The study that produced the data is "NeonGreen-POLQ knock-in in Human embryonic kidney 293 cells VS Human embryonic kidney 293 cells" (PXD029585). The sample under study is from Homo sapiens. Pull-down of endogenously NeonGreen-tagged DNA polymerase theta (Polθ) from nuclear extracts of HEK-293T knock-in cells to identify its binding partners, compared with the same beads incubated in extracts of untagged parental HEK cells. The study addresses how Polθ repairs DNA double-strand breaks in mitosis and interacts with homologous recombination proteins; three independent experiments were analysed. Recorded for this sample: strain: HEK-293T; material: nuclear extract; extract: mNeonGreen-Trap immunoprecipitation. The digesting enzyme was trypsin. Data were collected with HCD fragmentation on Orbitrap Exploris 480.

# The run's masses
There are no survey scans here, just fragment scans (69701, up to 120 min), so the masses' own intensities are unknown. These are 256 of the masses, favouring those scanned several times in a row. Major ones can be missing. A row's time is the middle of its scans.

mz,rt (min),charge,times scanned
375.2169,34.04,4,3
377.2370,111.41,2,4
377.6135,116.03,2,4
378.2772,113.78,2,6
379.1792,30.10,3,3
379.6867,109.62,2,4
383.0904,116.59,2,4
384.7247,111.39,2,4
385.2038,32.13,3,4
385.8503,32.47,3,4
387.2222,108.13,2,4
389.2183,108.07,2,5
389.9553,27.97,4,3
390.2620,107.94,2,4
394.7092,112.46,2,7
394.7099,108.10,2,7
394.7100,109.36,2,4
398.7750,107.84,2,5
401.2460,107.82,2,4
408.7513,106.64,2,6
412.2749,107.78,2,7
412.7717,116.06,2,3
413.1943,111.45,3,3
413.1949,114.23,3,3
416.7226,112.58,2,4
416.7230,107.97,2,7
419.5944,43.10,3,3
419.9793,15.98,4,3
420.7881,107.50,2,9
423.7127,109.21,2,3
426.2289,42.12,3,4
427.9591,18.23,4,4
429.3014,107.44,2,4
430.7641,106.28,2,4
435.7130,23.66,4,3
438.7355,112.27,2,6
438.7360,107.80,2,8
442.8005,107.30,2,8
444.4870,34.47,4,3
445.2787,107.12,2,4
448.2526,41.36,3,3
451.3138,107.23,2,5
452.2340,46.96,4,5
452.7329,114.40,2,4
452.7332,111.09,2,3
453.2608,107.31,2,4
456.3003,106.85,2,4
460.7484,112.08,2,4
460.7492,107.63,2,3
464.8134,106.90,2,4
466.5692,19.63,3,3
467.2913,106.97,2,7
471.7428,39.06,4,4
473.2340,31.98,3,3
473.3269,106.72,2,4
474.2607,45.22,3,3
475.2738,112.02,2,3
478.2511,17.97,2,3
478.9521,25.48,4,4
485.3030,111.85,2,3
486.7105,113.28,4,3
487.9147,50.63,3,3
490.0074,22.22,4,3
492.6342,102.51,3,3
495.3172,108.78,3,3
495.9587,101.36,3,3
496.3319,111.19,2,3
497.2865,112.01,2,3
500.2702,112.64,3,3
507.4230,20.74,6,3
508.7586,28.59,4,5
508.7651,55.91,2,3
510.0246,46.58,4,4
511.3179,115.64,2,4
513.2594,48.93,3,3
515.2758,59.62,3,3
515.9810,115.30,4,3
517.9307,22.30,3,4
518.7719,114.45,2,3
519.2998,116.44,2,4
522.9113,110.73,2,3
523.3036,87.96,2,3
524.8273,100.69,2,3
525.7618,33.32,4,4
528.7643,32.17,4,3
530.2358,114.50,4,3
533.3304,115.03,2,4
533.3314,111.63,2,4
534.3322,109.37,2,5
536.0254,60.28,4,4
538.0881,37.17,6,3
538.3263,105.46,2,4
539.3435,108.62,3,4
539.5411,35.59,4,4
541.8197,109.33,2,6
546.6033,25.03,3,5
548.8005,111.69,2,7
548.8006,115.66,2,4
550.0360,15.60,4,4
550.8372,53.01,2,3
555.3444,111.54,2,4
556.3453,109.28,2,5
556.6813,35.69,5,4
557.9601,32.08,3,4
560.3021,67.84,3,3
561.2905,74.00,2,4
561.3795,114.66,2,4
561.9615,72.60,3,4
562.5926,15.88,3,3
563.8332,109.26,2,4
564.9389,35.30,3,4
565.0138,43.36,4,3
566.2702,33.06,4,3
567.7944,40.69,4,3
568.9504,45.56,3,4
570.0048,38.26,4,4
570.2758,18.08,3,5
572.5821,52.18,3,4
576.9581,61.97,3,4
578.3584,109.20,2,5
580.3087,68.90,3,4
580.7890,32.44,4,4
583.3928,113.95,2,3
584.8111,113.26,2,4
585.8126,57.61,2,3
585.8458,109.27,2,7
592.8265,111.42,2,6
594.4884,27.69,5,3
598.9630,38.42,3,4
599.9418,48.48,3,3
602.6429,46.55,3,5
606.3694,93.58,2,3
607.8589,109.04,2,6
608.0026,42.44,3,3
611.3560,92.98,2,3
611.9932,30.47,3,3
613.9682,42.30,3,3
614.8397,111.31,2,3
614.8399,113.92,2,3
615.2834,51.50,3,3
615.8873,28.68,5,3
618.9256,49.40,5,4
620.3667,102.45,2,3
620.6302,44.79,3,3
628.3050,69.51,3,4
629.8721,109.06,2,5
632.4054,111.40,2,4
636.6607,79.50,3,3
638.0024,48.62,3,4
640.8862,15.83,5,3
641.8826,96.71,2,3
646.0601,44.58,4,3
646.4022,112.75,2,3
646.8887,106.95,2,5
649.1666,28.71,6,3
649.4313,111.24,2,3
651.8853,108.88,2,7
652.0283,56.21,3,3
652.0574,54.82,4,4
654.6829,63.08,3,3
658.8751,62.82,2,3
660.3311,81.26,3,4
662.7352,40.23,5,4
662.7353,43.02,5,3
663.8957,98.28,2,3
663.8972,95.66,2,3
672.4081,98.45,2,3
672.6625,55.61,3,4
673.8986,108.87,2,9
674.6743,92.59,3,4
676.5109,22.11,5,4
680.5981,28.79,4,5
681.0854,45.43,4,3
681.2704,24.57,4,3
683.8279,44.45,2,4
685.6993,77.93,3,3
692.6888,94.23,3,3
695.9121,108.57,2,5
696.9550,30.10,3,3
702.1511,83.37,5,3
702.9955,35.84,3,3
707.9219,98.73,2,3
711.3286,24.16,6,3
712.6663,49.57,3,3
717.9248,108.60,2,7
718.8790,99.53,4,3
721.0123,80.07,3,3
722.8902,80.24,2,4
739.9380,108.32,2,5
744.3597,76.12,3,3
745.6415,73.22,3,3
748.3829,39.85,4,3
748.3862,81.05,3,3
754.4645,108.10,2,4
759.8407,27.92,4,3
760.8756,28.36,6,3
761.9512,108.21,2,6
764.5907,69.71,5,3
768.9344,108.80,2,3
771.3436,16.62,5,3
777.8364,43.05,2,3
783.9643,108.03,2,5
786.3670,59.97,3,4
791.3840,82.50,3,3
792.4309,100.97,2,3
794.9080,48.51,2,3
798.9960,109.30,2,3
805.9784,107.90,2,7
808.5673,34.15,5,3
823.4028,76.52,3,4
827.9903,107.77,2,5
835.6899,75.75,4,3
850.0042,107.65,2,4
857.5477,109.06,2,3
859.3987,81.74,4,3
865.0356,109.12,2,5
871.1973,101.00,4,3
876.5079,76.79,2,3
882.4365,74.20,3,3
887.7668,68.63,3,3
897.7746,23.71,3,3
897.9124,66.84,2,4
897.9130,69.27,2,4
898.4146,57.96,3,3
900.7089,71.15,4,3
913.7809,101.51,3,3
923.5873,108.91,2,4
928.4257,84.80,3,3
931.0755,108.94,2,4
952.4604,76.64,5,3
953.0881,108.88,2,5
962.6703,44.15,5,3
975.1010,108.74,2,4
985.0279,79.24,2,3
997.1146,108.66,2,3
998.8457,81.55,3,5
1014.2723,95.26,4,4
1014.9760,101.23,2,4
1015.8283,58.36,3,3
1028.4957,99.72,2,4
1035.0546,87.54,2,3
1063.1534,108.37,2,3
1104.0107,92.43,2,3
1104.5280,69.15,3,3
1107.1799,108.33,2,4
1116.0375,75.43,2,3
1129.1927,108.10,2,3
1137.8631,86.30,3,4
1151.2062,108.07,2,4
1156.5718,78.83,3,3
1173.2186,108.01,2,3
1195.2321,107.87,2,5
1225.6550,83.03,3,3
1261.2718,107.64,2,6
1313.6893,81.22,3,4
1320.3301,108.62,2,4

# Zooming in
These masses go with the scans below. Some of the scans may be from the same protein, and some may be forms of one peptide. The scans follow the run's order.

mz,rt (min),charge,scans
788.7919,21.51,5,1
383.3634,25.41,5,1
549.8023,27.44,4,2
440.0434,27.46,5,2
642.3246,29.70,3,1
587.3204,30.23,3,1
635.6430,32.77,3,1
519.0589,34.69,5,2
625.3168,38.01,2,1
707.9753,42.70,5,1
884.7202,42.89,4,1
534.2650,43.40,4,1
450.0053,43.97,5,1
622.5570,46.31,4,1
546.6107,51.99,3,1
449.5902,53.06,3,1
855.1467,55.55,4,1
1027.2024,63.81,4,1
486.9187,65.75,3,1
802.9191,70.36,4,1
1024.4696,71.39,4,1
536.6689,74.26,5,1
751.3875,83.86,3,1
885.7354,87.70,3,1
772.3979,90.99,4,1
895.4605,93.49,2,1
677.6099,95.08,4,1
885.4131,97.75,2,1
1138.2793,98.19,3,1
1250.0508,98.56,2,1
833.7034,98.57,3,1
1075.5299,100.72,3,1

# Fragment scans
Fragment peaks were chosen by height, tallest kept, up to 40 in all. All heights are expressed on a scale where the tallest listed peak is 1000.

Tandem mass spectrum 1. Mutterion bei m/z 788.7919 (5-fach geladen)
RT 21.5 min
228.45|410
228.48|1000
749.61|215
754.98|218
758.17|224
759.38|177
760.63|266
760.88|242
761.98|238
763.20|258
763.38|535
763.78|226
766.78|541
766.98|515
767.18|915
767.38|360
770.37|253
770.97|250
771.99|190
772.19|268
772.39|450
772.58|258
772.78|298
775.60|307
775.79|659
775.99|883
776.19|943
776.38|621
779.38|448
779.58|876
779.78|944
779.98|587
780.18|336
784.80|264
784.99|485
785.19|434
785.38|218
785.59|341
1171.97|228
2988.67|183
Sequences that fit: none found

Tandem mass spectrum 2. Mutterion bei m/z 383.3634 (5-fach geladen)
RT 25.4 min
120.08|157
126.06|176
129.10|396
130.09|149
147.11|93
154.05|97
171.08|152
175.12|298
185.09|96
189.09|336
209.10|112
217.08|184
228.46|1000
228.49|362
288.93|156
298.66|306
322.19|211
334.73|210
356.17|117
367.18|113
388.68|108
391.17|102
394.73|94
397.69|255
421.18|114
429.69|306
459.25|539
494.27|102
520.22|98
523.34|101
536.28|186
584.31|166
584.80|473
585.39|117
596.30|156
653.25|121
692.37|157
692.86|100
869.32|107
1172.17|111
Sequences that fit: {"SEEAHAEDSVM(ox)DHHFR": 0.99}
What each peak is: 175.12 y1; 322.19 y2; 459.25 y3; 596.30 y4; 298.66 y4++; 356.17 y5++; 429.69 y6++; 217.08 b2; 397.69 y6-CH4SO++; 421.18 y6-NH3++; 189.09 a2; 120.08 immonium F

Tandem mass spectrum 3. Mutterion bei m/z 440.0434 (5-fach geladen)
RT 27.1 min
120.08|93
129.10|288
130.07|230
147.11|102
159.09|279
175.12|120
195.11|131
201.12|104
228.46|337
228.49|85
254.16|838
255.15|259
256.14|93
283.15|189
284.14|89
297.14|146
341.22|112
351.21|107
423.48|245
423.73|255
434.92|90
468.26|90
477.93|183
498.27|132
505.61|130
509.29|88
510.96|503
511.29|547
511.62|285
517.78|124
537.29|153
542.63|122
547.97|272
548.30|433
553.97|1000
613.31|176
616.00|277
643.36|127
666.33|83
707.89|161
Sequences that fit: {"RPPWEVEGARPRPGRNPPK": 0.90}
What each peak is: 147.11 y1; 341.22 y3; 434.92 y12+++; 477.93 y13+++; 510.96 y14+++; 553.97 y15+++; 616.00 y16+++; 254.16 b2; 351.21 b3; 537.29 b4; 666.33 b5; 129.10 y1-H2O; 707.89 y13-NH3++; 195.11 int PP; 256.14 int PW-CO; 284.14 int PW; 159.09 immonium W; 511.29 y14+++ isotope

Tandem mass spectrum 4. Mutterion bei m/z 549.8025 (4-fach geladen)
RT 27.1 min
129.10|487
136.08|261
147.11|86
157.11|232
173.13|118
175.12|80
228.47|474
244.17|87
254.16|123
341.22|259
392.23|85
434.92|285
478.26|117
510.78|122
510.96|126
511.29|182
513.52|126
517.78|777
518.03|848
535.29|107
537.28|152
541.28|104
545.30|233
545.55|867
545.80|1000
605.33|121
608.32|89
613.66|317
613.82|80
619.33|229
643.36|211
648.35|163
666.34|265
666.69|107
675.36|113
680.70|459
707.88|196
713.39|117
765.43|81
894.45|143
Same neutral mass as scan 3, in a different charge state and at about the same time. The peaks in common include that scan's b2, b4, b5, y1, y3, y12+++ and y14+++.
Sequences that fit: {"RPPWEVEGARPRPGRNPPK": 0.99}
What each peak is: 147.11 y1; 244.17 y2; 341.22 y3; 765.43 y7; 434.92 y12+++; 510.96 y14+++; 648.35 y17+++; 680.70 y18+++; 510.78 y18++++; 254.16 b2; 537.28 b4; 666.34 b5; 894.45 b7; 619.33 b16+++; 129.10 y1-H2O; 643.36 y12-NH3++; 707.88 b12-NH3++; 545.30 prec-H2O++++; 545.55 prec-NH3++++; 511.29 y14+++ isotope; 545.80 prec-NH3++++ isotope

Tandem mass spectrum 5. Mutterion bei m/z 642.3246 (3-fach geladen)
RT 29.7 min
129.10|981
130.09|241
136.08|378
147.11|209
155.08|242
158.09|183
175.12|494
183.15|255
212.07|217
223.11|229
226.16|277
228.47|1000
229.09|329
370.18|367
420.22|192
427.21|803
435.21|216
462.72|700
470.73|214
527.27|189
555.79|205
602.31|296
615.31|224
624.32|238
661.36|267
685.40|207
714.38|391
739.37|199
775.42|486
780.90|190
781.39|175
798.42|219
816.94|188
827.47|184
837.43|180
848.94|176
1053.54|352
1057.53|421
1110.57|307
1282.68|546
Sequences that fit: {"NNM(ox)GPIPKDDLNERPAK": 0.90}
What each peak is: 147.11 y1; 827.47 y7; 1057.53 y9; 1282.68 y11; 775.42 y14++; 848.94 y15++; 229.09 b2; 129.10 y1-H2O; 130.09 y1-NH3; 816.94 y15-CH4SO++; 212.07 b2-NH3
Another precursor seems to contribute: RNISM(ox)HNAVGGAMTGPGTHQLSSAR [z=4] - 175.12 y1; 420.22 y4; 661.36 y6; 798.42 y7; 1053.54 y10; 1110.57 y11

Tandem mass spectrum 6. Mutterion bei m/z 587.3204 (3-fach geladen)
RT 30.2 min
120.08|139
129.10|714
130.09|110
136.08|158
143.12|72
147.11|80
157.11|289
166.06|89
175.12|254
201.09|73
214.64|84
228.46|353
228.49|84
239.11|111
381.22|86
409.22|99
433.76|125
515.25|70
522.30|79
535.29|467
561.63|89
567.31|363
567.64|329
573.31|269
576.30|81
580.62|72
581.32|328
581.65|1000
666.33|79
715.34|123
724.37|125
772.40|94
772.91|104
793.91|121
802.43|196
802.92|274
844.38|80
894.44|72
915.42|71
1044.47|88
Compared with scan 4, this peptide measures about 436.24 Da lighter. Recurring here: scan 4's b5 and b7. Moved by the same mass, divided by the ion's charge: scan 4's y18+++ to 535.29 (y14+++ here).
Sequences that fit: {"RPPWEVEGARPRPGR": 0.90}
What each peak is: 175.12 y1; 433.76 y8++; 802.43 y14++; 535.29 y14+++; 666.33 b5; 894.44 b7; 157.11 y1-H2O; 793.91 y14-NH3++; 581.32 prec-H2O+++; 581.65 prec-NH3+++; 802.92 y14++ isotope

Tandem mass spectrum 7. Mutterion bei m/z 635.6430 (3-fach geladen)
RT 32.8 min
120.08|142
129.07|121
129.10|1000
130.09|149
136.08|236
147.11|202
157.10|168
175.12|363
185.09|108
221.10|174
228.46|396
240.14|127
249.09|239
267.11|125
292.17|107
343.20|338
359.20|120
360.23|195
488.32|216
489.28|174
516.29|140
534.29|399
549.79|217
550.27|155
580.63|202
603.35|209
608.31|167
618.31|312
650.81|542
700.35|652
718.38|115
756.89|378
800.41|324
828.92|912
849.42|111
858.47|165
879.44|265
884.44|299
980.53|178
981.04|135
Sequences that fit: {"M(ox)TGSLVSDRSHDDIVTR": 0.99}
What each peak is: 175.12 y1; 488.32 y4; 603.35 y5; 718.38 y6; 549.79 y9++; 650.81 y11++; 700.35 y12++; 756.89 y13++; 800.41 y14++; 828.92 y15++; 879.44 y16++; 249.09 b2; 185.09 b2-CH4SO; 221.10 a2; 359.20 int TGSL

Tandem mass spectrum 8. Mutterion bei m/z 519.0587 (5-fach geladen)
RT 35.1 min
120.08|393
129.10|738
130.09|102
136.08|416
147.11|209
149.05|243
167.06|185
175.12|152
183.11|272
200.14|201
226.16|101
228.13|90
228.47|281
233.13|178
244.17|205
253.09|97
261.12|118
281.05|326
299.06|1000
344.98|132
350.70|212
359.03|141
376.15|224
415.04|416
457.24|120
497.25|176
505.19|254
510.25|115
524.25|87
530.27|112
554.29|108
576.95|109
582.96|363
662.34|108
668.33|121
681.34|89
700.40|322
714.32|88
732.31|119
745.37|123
Sequences that fit: {"QVPYDEISAVHQHSYHPSGSKPK": 0.90}
What each peak is: 147.11 y1; 244.17 y2; 700.40 y7; 350.70 y7++; 745.37 y13++; 497.25 y13+++; 530.27 y14+++; 582.96 y16+++; 228.13 b2; 732.31 b6; 129.10 y1-H2O; 130.09 y1-NH3; 226.16 y2-H2O; 668.33 y12-NH3++; 714.32 b6-H2O; 200.14 a2; 376.15 int PYD; 457.24 int PSGSK; 505.19 int PYDE; 136.08 immonium Y

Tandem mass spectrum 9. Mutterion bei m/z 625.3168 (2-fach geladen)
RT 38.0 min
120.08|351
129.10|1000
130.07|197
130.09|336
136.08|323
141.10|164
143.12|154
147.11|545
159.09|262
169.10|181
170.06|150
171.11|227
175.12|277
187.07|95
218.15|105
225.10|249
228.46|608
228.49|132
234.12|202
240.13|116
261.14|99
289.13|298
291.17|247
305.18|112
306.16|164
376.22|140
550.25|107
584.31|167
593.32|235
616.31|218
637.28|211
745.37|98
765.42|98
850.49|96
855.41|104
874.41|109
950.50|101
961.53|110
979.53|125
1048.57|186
Sequences that fit: {"HSM(ox)LFIEASAK": 0.99}
What each peak is: 147.11 y1; 218.15 y2; 305.18 y3; 376.22 y4; 765.42 y7; 225.10 b2; 745.37 b6; 874.41 b7; 129.10 y1-H2O; 130.09 y1-NH3; 1048.57 y10-CH4SO; 593.32 prec-CH4SO++; 616.31 prec-H2O++; 120.08 immonium F

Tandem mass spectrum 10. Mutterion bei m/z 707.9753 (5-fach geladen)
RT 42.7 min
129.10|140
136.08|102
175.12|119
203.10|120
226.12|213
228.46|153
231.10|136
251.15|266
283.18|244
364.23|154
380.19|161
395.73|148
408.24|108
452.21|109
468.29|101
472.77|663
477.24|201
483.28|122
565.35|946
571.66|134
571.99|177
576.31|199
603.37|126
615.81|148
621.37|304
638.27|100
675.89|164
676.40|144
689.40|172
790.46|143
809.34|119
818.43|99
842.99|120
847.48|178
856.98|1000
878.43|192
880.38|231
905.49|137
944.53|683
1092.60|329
Sequences that fit: {"LHLKEPPPPGRQPPPAPPEQADGNAPGPQPPPVR": 0.90}
What each peak is: 175.12 y1; 468.29 y4; 565.35 y5; 283.18 y5++; 790.46 y7; 395.73 y7++; 847.48 y8; 944.53 y9; 472.77 y9++; 251.15 b2; 364.23 b3; 621.37 b5; 408.24 b7++; 675.89 b12++; 483.28 b13+++; 856.98 b16++; 571.66 b16+++; 603.37 b5-H2O; 226.12 int QP; 380.19 int PGPQ; 452.21 int PPEQ; 638.27 int PPEQAD; 571.99 b16+++ isotope
Another precursor seems to contribute: TEELNKEVASNSELVQSSR [z=3] - 231.10 b2; 477.24 y4; 576.31 y5; 689.40 y6; 818.43 y7

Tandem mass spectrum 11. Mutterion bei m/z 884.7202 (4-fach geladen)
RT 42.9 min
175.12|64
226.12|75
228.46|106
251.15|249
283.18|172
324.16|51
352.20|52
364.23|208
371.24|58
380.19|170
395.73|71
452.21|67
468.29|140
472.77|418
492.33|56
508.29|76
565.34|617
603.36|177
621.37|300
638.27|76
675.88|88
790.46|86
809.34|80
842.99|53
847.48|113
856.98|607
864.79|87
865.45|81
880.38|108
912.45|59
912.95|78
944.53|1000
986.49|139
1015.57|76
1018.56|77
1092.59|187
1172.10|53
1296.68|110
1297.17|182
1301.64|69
Same neutral mass as scan 10, in a different charge state and at about the same time. Shared peaks include that scan's y4, y5, y5++, y7, y7++, y8, y9 and y9++.
Sequences that fit: {"LHLKEPPPPGRQPPPAPPEQADGNAPGPQPPPVR": 0.90}
What each peak is: 175.12 y1; 371.24 y3; 468.29 y4; 565.34 y5; 283.18 y5++; 790.46 y7; 395.73 y7++; 847.48 y8; 944.53 y9; 472.77 y9++; 1015.57 y10; 508.29 y10++; 912.45 y18++; 251.15 b2; 364.23 b3; 492.33 b4; 621.37 b5; 675.88 b12++; 856.98 b16++; 1018.56 b19++; 864.79 b25+++; 603.36 b5-H2O; 226.12 int QP; 324.16 int EPP; 380.19 int PGPQ; 452.21 int PPEQ; 638.27 int PPEQAD; 912.95 y18++ isotope

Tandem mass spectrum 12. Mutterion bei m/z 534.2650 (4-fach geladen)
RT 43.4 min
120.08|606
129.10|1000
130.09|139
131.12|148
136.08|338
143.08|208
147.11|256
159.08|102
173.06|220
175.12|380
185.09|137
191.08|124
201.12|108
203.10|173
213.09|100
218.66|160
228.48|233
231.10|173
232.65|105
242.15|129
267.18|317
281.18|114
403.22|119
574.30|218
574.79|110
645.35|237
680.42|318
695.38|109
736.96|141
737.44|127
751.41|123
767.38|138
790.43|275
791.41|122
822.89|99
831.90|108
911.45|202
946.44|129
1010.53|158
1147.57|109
Sequences that fit: {"IQTEEGTEVHVEELHVER": 0.90}
What each peak is: 175.12 y1; 403.22 y3; 911.45 y7; 1010.53 y8; 1147.57 y9; 574.30 y9++; 767.38 y13++; 831.90 y14++; 242.15 b2; 822.89 y14-H2O++

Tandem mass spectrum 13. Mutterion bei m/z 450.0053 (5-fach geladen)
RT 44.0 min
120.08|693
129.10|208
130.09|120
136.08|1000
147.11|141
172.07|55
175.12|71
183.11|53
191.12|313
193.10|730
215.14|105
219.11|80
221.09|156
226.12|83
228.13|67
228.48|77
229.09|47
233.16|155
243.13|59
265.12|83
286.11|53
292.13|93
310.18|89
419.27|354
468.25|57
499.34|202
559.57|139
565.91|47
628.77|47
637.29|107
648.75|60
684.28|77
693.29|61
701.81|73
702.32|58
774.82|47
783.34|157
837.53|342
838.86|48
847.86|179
Sequences that fit: {"GYAFIEYEHERDMHSAYK": 0.99}
What each peak is: 147.11 y1; 310.18 y2; 637.29 y10++; 701.81 y11++; 783.34 y12++; 847.86 y13++; 221.09 b2; 292.13 b3; 129.10 y1-H2O; 130.09 y1-NH3; 838.86 y13-H2O++; 193.10 a2; 191.12 int AF-CO; 215.14 int IE-CO; 219.11 int AF; 243.13 int IE; 120.08 immonium F; 136.08 immonium Y

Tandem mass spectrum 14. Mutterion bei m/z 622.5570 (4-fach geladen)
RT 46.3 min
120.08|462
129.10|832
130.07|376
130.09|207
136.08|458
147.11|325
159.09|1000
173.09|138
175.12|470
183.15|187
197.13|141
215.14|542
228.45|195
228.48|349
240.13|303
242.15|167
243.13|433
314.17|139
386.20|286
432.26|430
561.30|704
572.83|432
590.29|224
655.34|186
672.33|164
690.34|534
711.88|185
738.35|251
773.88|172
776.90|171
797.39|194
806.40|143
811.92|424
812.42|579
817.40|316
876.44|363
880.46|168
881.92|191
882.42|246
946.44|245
Sequences that fit: {"EKQPLEESASRAPSTWEESGLR": 0.99}
What each peak is: 175.12 y1; 432.26 y4; 561.30 y5; 690.34 y6; 738.35 y13++; 773.88 y14++; 817.40 y15++; 881.92 y16++; 946.44 y17++; 386.20 b3; 806.40 b15++; 672.33 y6-H2O; 240.13 b2-H2O; 797.39 b15-H2O++; 215.14 int LE-CO; 243.13 int LE; 159.09 immonium W; 882.42 y16++ isotope

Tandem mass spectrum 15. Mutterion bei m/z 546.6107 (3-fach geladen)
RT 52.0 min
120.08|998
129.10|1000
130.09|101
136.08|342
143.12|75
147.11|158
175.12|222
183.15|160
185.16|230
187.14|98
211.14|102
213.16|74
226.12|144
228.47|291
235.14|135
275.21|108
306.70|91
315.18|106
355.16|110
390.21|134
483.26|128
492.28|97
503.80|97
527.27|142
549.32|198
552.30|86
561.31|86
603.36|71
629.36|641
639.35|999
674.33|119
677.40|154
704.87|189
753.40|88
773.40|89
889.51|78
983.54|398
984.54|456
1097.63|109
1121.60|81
Sequences that fit: {"FNTDAAEFIPQEKK": 0.90}
What each peak is: 147.11 y1; 275.21 y2; 629.36 y5; 315.18 y5++; 889.51 y7; 129.10 y1-H2O; 130.09 y1-NH3; 355.16 int PQE; 120.08 immonium F
Another precursor seems to contribute: KYVATLGVEVHPLVFHTNR [z=4] - 175.12 y1; 390.21 y3; 527.27 y4; 674.33 y5; 773.40 y6; 983.54 y8

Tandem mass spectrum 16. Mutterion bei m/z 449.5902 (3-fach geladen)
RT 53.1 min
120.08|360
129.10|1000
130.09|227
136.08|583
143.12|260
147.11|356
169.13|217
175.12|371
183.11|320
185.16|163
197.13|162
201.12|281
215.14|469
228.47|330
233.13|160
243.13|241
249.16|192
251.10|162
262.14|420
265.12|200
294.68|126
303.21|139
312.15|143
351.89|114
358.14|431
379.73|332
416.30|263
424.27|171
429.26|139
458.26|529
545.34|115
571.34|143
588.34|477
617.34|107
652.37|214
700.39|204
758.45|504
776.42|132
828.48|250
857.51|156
Sequences that fit: {"LEYLKELPVDK": 0.99}
What each peak is: 147.11 y1; 262.14 y2; 458.26 y4; 571.34 y5; 700.39 y6; 828.48 y7; 617.34 y10++; 243.13 b2; 776.42 b6; 129.10 y1-H2O; 130.09 y1-NH3; 215.14 a2; 312.15 int PVD; 136.08 immonium Y

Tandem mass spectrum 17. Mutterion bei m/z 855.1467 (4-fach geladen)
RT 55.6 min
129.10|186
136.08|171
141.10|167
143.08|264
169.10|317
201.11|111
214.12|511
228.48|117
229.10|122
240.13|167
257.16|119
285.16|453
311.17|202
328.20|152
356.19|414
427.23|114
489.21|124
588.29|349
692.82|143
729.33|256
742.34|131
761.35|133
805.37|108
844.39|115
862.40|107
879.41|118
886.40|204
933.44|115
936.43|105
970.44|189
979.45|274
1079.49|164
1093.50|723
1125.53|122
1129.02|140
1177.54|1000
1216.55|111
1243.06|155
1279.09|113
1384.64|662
Sequences that fit: {"AAAAAAGGGYTAMPAPMSVYSHPAHAEQYPGGMAR": 0.99}
What each peak is: 588.29 y6; 879.41 y8; 1079.49 y10; 1216.55 y11; 1384.64 y13; 692.82 y13++; 886.40 y16++; 979.45 y18++; 1093.50 y20++; 729.33 y20+++; 1129.02 y21++; 1177.54 y22++; 1243.06 y23++; 143.08 b2; 214.12 b3; 285.16 b4; 356.19 b5; 427.23 b6; 761.35 b10; 862.40 b11; 933.44 b12; 970.44 y18-H2O++; 844.39 b11-H2O; 257.16 a4; 328.20 a5; 141.10 int PA-CO; 169.10 int PA; 201.11 int MP-CO; 229.10 int MP; 136.08 immonium Y

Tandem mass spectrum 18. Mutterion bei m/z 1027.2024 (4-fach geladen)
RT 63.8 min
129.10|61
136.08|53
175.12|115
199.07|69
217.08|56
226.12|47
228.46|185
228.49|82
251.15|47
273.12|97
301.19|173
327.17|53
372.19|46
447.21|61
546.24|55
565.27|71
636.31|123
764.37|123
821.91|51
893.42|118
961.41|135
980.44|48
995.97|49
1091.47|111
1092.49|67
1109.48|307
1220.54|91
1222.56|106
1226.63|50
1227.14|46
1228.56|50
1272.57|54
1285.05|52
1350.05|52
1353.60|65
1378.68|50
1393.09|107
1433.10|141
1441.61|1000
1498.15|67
Sequences that fit: {"LHEANAQESEIPSEEGYCDFNSRPNENSYCYQLLR": 0.90}
What each peak is: 175.12 y1; 251.15 b2; 226.12 b4++; 565.27 b5; 636.31 b6; 764.37 b7; 893.42 b8; 447.21 b8++; 980.44 b9; 1109.48 b10; 1222.56 b11; 1091.47 b10-H2O; 546.24 b10-H2O++; 136.08 immonium Y

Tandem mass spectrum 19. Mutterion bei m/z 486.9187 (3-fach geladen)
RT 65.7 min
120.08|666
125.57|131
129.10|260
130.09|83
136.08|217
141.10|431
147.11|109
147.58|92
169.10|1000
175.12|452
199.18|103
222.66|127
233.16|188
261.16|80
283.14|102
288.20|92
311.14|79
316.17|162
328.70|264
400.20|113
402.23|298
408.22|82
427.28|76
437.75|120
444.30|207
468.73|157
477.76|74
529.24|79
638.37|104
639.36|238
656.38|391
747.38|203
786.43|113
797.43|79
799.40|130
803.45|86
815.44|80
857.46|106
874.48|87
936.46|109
Sequences that fit: {"LFYVHYIDFNK": 0.99}
What each peak is: 147.11 y1; 408.22 y3; 799.40 y6; 936.46 y7; 468.73 y7++; 400.20 y9+++; 261.16 b2; 129.10 y1-H2O; 130.09 y1-NH3; 233.16 a2; 529.24 int HYID; 120.08 immonium F; 136.08 immonium Y

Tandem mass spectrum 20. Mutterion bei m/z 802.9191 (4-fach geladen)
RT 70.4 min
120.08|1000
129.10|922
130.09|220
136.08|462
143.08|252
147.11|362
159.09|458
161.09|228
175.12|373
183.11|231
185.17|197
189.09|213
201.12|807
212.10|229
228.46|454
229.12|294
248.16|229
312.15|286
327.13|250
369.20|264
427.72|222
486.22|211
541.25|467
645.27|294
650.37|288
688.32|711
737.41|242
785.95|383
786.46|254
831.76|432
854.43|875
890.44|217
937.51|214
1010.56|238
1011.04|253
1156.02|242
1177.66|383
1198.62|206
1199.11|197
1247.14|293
Sequences that fit: {"EVTSSVLPNDFFSTNPPKAPIIPHSGSIEK": 0.90}
What each peak is: 147.11 y1; 854.43 y8; 427.72 y8++; 1177.66 y11; 737.41 y14++; 785.95 y15++; 1010.56 y19++; 1198.62 y22++; 1247.14 y23++; 831.76 y23+++; 229.12 b2; 129.10 y1-H2O; 130.09 y1-NH3; 312.15 b3-H2O; 486.22 b5-H2O; 201.12 a2; 161.09 int TS-CO; 189.09 int TS; 212.10 int PN; 327.13 int PND; 120.08 immonium F

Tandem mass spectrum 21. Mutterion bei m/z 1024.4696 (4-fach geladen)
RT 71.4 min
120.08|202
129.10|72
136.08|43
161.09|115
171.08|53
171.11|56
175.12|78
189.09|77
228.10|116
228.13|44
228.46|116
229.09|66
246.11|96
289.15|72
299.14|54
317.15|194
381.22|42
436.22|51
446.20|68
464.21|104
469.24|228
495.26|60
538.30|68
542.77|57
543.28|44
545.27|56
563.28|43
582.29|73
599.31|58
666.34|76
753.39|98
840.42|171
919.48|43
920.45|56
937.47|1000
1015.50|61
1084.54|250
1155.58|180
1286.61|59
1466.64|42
Sequences that fit: {"IGLNNSPVNGNSSCQM(ox)AFPSSQSLYRTSGAFVYDCSKF isolated at M+2": 0.45, "IGLNNSPVN(deam)GNSSCQM(ox)AFPSSQSLYRTSGAFVYDCSKF isolated at M+1": 0.10, "another sequence or form": 0.45}
Either deamidation, or the instrument picked a heavier isotope.
What each peak is for the first candidate: 381.22 y3; 171.11 b2; 599.31 b6; 495.26 b5-NH3; 582.29 b6-NH3; 120.08 immonium F; 136.08 immonium Y

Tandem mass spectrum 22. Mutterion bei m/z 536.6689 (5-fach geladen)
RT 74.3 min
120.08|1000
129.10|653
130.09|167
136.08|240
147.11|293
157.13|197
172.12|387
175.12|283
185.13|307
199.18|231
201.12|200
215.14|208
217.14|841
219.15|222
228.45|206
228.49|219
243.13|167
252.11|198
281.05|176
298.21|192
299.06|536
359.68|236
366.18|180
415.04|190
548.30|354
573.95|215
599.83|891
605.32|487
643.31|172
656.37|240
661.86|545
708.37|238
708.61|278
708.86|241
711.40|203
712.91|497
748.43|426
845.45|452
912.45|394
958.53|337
Sequences that fit: {"MLEVHFVGDDDVLNHILDREGGAK": 0.90}
What each peak is: 147.11 y1; 845.45 y8; 958.53 y9; 548.30 y10++; 605.32 y11++; 661.86 y12++; 711.40 y13++; 912.45 y17++; 129.10 y1-H2O; 130.09 y1-NH3; 201.12 y2-NH3; 217.14 a2; 366.18 int EVH; 120.08 immonium F

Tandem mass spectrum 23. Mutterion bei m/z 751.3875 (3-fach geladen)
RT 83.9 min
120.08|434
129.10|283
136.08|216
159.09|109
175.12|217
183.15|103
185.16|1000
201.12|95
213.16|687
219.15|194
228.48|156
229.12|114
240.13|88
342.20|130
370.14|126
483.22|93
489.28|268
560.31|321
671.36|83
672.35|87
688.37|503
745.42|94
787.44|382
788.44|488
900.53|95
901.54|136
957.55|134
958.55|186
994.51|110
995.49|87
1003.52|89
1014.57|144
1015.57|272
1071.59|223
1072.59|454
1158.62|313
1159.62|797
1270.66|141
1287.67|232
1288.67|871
Sequences that fit: {"FVSDVEKEMETLVEAVNKGK": 0.60, "another sequence or form": 0.40}
What each peak is: 745.42 y7; 957.55 y9; 1003.52 y18++; 129.10 y1-H2O; 994.51 y18-H2O++; 219.15 a2; 120.08 immonium F

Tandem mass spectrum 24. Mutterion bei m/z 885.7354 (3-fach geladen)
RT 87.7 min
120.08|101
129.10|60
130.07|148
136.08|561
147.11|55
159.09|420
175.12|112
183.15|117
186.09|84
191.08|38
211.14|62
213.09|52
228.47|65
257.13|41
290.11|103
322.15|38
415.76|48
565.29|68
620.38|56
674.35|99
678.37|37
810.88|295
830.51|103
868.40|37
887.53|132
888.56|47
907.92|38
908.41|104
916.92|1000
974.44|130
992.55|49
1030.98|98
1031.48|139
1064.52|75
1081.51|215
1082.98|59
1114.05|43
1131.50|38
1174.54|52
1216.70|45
Sequences that fit: {"GSYWTLDPDSYNMFENGSFLRR": 0.90}
What each peak is: 175.12 y1; 810.88 y13++; 868.40 y14++; 916.92 y15++; 974.44 y16++; 1030.98 y17++; 1081.51 y18++; 1174.54 y19++; 907.92 y15-H2O++; 908.41 y15-NH3++; 290.11 b3-H2O; 213.09 int DP; 120.08 immonium F; 136.08 immonium Y; 159.09 immonium W; 1031.48 y17++ isotope

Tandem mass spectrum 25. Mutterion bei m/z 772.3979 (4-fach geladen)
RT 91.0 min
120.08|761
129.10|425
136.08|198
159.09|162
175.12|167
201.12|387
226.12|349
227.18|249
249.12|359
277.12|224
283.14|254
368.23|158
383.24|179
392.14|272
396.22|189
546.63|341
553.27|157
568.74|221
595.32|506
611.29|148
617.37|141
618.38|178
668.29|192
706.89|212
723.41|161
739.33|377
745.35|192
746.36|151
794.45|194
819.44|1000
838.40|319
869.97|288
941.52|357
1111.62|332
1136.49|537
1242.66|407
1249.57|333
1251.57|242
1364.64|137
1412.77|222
Sequences that fit: {"FEDIKDWSDLVTPQGIMGIFAKPDHVK": 0.99}
What each peak is: 383.24 y3; 595.32 y5; 723.41 y6; 794.45 y7; 941.52 y8; 1111.62 y10; 1242.66 y11; 1412.77 y13; 706.89 y13++; 819.44 y15++; 546.63 y15+++; 869.97 y16++; 277.12 b2; 392.14 b3; 1136.49 b9; 568.74 b9++; 1249.57 b10; 129.10 y1-H2O; 249.12 a2; 201.12 int VT; 226.12 int PQ; 283.14 int PQG; 396.22 int PQGI; 120.08 immonium F; 159.09 immonium W

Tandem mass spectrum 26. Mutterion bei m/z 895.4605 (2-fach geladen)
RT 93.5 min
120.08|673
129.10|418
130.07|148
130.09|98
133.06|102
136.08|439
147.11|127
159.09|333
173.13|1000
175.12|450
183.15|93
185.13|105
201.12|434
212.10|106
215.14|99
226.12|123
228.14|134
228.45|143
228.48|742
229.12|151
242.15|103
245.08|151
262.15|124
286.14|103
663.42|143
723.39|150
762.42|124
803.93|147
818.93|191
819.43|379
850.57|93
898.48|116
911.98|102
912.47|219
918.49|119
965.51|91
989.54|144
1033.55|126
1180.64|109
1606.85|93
Sequences that fit: {"KAEWEEVTNTAVEKR": 0.60, "another sequence or form": 0.40}
What each peak is: 175.12 y1; 918.49 y8; 159.09 immonium W

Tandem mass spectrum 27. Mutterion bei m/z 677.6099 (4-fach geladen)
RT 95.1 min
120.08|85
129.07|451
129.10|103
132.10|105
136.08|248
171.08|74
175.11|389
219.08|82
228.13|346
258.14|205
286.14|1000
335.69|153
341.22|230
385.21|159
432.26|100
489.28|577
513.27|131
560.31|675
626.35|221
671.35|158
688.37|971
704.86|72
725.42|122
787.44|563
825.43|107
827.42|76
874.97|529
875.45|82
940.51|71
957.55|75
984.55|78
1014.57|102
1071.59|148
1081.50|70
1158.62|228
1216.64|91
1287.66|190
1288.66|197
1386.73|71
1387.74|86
Sequences that fit: {"DMVKPPYSYIALITMAIQNAPDKK": 0.60, "another sequence or form": 0.40}
What each peak is: 984.55 y9; 1216.64 y11; 626.35 y17+++; 1081.50 b9; 129.10 y1-H2O; 219.08 a2; 136.08 immonium Y

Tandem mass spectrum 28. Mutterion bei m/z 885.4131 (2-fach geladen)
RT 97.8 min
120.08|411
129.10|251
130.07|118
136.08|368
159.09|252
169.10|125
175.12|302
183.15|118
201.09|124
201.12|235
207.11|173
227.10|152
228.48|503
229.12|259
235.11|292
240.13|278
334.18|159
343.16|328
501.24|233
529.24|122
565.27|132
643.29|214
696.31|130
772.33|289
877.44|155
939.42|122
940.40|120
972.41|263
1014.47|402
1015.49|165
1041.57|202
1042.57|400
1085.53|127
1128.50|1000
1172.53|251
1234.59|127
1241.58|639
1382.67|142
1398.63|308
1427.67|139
Sequences that fit: {"LDNWLNELETYCTR": 0.99}
What each peak is: 175.12 y1; 643.29 y5; 772.33 y6; 1014.47 y8; 1128.50 y9; 1241.58 y10; 1427.67 y11; 229.12 b2; 343.16 b3; 529.24 b4; 201.12 a2; 501.24 a4; 136.08 immonium Y; 159.09 immonium W

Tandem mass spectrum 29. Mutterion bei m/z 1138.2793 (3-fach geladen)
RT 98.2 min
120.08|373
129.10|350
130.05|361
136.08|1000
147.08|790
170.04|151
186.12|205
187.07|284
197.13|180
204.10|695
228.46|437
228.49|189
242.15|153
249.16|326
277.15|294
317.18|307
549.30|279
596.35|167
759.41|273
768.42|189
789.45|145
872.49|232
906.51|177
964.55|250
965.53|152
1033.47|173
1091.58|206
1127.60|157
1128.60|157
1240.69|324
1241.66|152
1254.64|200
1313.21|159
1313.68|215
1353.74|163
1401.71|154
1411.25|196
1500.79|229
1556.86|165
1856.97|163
Sequences that fit: {"LYGKSPLFGQYFVLENPGTIKVGDPVYLLGQ": 0.90}
What each peak is: 147.08 y1; 204.10 y2; 317.18 y3; 789.45 y7; 1556.86 y15; 277.15 b2; 549.30 b5; 906.51 b8; 1091.58 b10; 1254.64 b11; 1401.71 b12; 1500.79 b13; 1856.97 b16; 130.05 y1-NH3; 187.07 y2-NH3; 249.16 a2; 186.12 int GK; 197.13 int PV; 120.08 immonium F; 136.08 immonium Y

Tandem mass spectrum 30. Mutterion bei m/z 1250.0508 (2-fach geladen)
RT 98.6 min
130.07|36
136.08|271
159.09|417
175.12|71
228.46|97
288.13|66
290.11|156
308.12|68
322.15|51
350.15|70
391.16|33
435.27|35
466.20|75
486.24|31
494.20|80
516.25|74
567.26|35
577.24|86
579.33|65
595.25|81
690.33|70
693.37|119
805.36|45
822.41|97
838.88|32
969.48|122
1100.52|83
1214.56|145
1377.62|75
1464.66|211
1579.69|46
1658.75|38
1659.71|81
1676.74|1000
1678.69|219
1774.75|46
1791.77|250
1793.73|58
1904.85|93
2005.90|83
Sequences that fit: {"GSYWTLDPDSYNMFENGSFLR": 0.99}
What each peak is: 175.12 y1; 435.27 y3; 579.33 y5; 693.37 y6; 822.41 y7; 969.48 y8; 1100.52 y9; 1214.56 y10; 1377.62 y11; 1464.66 y12; 1579.69 y13; 1676.74 y14; 838.88 y14++; 1791.77 y15; 1904.85 y16; 2005.90 y17; 308.12 b3; 494.20 b4; 595.25 b5; 1658.75 y14-H2O; 1659.71 y14-NH3; 1774.75 y15-NH3; 290.11 b3-H2O; 577.24 b5-H2O; 690.33 b6-H2O; 805.36 b7-H2O; 567.26 a5; 288.13 int WT; 322.15 int YW-CO; 350.15 int YW; 391.16 int FEN; 516.25 int WTLD; 136.08 immonium Y; 159.09 immonium W

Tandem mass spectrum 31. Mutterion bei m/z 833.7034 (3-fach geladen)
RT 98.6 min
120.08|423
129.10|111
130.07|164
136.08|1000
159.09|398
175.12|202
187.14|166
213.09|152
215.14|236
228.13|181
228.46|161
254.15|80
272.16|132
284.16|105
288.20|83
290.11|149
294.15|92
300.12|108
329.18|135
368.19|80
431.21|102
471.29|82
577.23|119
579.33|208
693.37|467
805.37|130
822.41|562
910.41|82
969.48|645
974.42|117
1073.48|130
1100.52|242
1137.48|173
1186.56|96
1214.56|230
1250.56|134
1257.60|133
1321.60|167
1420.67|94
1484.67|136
The same neutral mass as scan 30, in a different charge state and at about the same time. Recurring here: scan 30's y1, y5, y6, y7, y8, y9 and y10.
Sequences that fit: {"GSYWTLDPDSYNMFENGSFLR": 0.90}
What each peak is: 175.12 y1; 288.20 y2; 579.33 y5; 693.37 y6; 822.41 y7; 969.48 y8; 1100.52 y9; 1214.56 y10; 290.11 b3-H2O; 187.14 int TL-CO; 213.09 int DP; 215.14 int TL; 300.12 int PDS; 577.23 int PDSYN; 120.08 immonium F; 136.08 immonium Y; 159.09 immonium W
Another precursor seems to contribute: GGLTGLTLTSLYALYNNWEHM(ox)K [z=3] - 228.13 b3; 294.15 y2; 329.18 b4; 431.21 y3; 974.42 y7; 1137.48 y8; 1250.56 y9; 1321.60 y10; 1484.67 y11

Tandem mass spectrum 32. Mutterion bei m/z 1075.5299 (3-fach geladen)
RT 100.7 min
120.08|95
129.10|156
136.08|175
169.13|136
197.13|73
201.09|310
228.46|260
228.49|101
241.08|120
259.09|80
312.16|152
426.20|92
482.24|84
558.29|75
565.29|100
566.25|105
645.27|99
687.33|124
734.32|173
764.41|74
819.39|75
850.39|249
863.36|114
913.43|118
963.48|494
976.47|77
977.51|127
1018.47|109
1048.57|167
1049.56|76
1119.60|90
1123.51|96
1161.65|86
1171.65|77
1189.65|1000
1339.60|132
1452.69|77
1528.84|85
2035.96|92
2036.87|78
Sequences that fit: {"KGTDGVEYLLIPVDNGTLTDFLEKEEEEA": 0.90}
What each peak is: 734.32 y6; 863.36 y7; 976.47 y8; 1123.51 y9; 1339.60 y11; 1452.69 y12; 2035.96 y18; 1018.47 y18++; 558.29 b6; 687.33 b7; 850.39 b8; 963.48 b9; 482.24 b9++; 1189.65 b11; 201.09 y2-H2O; 1171.65 b11-H2O; 1161.65 a11; 169.13 int PV-CO; 197.13 int PV; 241.08 int EE-H2O; 259.09 int EE; 312.16 int PVD; 426.20 int PVDN; 120.08 immonium F; 136.08 immonium Y

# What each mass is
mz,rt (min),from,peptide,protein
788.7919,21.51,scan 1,no label,-
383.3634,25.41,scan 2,SEEAHAEDSVM(ox)DHHFR,SERBP1
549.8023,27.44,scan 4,RPPWEVEGARPRPGRNPPK,NFX1
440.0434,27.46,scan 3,RPPWEVEGARPRPGRNPPK,NFX1
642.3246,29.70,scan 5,NNM(ox)GPIPKDDLNERPAK,NFX1
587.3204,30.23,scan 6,RPPWEVEGARPRPGR,NFX1
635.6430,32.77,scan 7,M(ox)TGSLVSDRSHDDIVTR,KAT5
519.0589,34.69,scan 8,QVPYDEISAVHQHSYHPSGSKPK,NFX1
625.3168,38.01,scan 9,HSM(ox)LFIEASAK,RAB18
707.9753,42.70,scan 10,LHLKEPPPPGRQPPPAPPEQADGNAPGPQPPPVR,FOXC1
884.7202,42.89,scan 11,LHLKEPPPPGRQPPPAPPEQADGNAPGPQPPPVR,FOXC1
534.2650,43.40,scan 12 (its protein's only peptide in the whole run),IQTEEGTEVHVEELHVER,ZNF131 (rests on one peptide)
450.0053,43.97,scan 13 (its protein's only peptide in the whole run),GYAFIEYEHERDMHSAYK,SNRNP70 (rests on one peptide)
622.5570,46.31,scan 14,EKQPLEESASRAPSTWEESGLR,MRM3
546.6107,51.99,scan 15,FNTDAAEFIPQEKK,NFX1
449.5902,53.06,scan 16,LEYLKELPVDK,MRM3
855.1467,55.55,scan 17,AAAAAAGGGYTAMPAPMSVYSHPAHAEQYPGGMAR,FOXC1
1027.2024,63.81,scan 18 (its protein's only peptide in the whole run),LHEANAQESEIPSEEGYCDFNSRPNENSYCYQLLR,ZBTB10 (rests on one peptide)
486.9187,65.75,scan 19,LFYVHYIDFNK,KAT5
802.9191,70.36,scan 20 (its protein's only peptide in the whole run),EVTSSVLPNDFFSTNPPKAPIIPHSGSIEK,ZNF830 (rests on one peptide)
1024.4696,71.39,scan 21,IGLNNSPVNGNSSCQM(ox)AFPSSQSLYRTSGAFVYDCSKF isolated at M+2 (only a guess),"FOXC1, if the peptide is right"
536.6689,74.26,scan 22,MLEVHFVGDDDVLNHILDREGGAK,ORC2
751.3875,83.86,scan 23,FVSDVEKEMETLVEAVNKGK (uncertain),"NFX1, if the peptide is right"
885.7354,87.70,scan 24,GSYWTLDPDSYNMFENGSFLRR,FOXC1 (or a close relative)
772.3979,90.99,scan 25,FEDIKDWSDLVTPQGIMGIFAKPDHVK,MRM3
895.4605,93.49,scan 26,KAEWEEVTNTAVEKR (uncertain),"TTN, if the peptide is right"
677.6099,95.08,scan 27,DMVKPPYSYIALITMAIQNAPDKK (uncertain),"FOXC1, if the peptide is right"
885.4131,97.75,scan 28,LDNWLNELETYCTR,RAB18
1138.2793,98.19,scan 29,LYGKSPLFGQYFVLENPGTIKVGDPVYLLGQ,MTARC1
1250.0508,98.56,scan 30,GSYWTLDPDSYNMFENGSFLR,FOXC1 (or a close relative)
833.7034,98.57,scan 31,GSYWTLDPDSYNMFENGSFLR,FOXC1 (or a close relative)
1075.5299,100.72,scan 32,KGTDGVEYLLIPVDNGTLTDFLEKEEEEA,ORC2

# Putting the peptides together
- Scans 3, 4, 5, 6, 8 and 15: 5 peptides of Transcriptional repressor NF-X1 (NFX1, Q12986). These scans cover residues 13-26, 59-81, 245-263 and 276-292 of its 1120 residues. Scan 23 may belong here too.
- Scans 7 and 19: 2 peptides of Histone acetyltransferase KAT5 (KAT5, Q92993). These scans cover residues 42-52 and 212-228 of its 513 residues.
- Scans 9 and 28: 2 peptides of Ras-related protein Rab-18 (RAB18, Q9NP72). These scans cover residues 99-112 and 143-153 of its 206 residues.
- Scans 10, 11, 17, 24, 30 and 31: 4 peptides of Forkhead box protein C1 (FOXC1, Q12948). These scans cover residues 28-62, 149-170 and 189-222 of its 553 residues. 2 of the peptides could also come from a close relative. Scans 21 and 27 may belong here too.
- Scans 14, 16 and 25: 3 peptides of rRNA methyltransferase 3, mitochondrial (MRM3, Q9HC36). These scans cover residues 72-93, 149-159 and 170-196 of its 420 residues.
- Scans 22 and 32: 2 peptides of Origin recognition complex subunit 2 (ORC2, Q13416). These scans cover residues 11-34 and 549-577 of its 577 residues.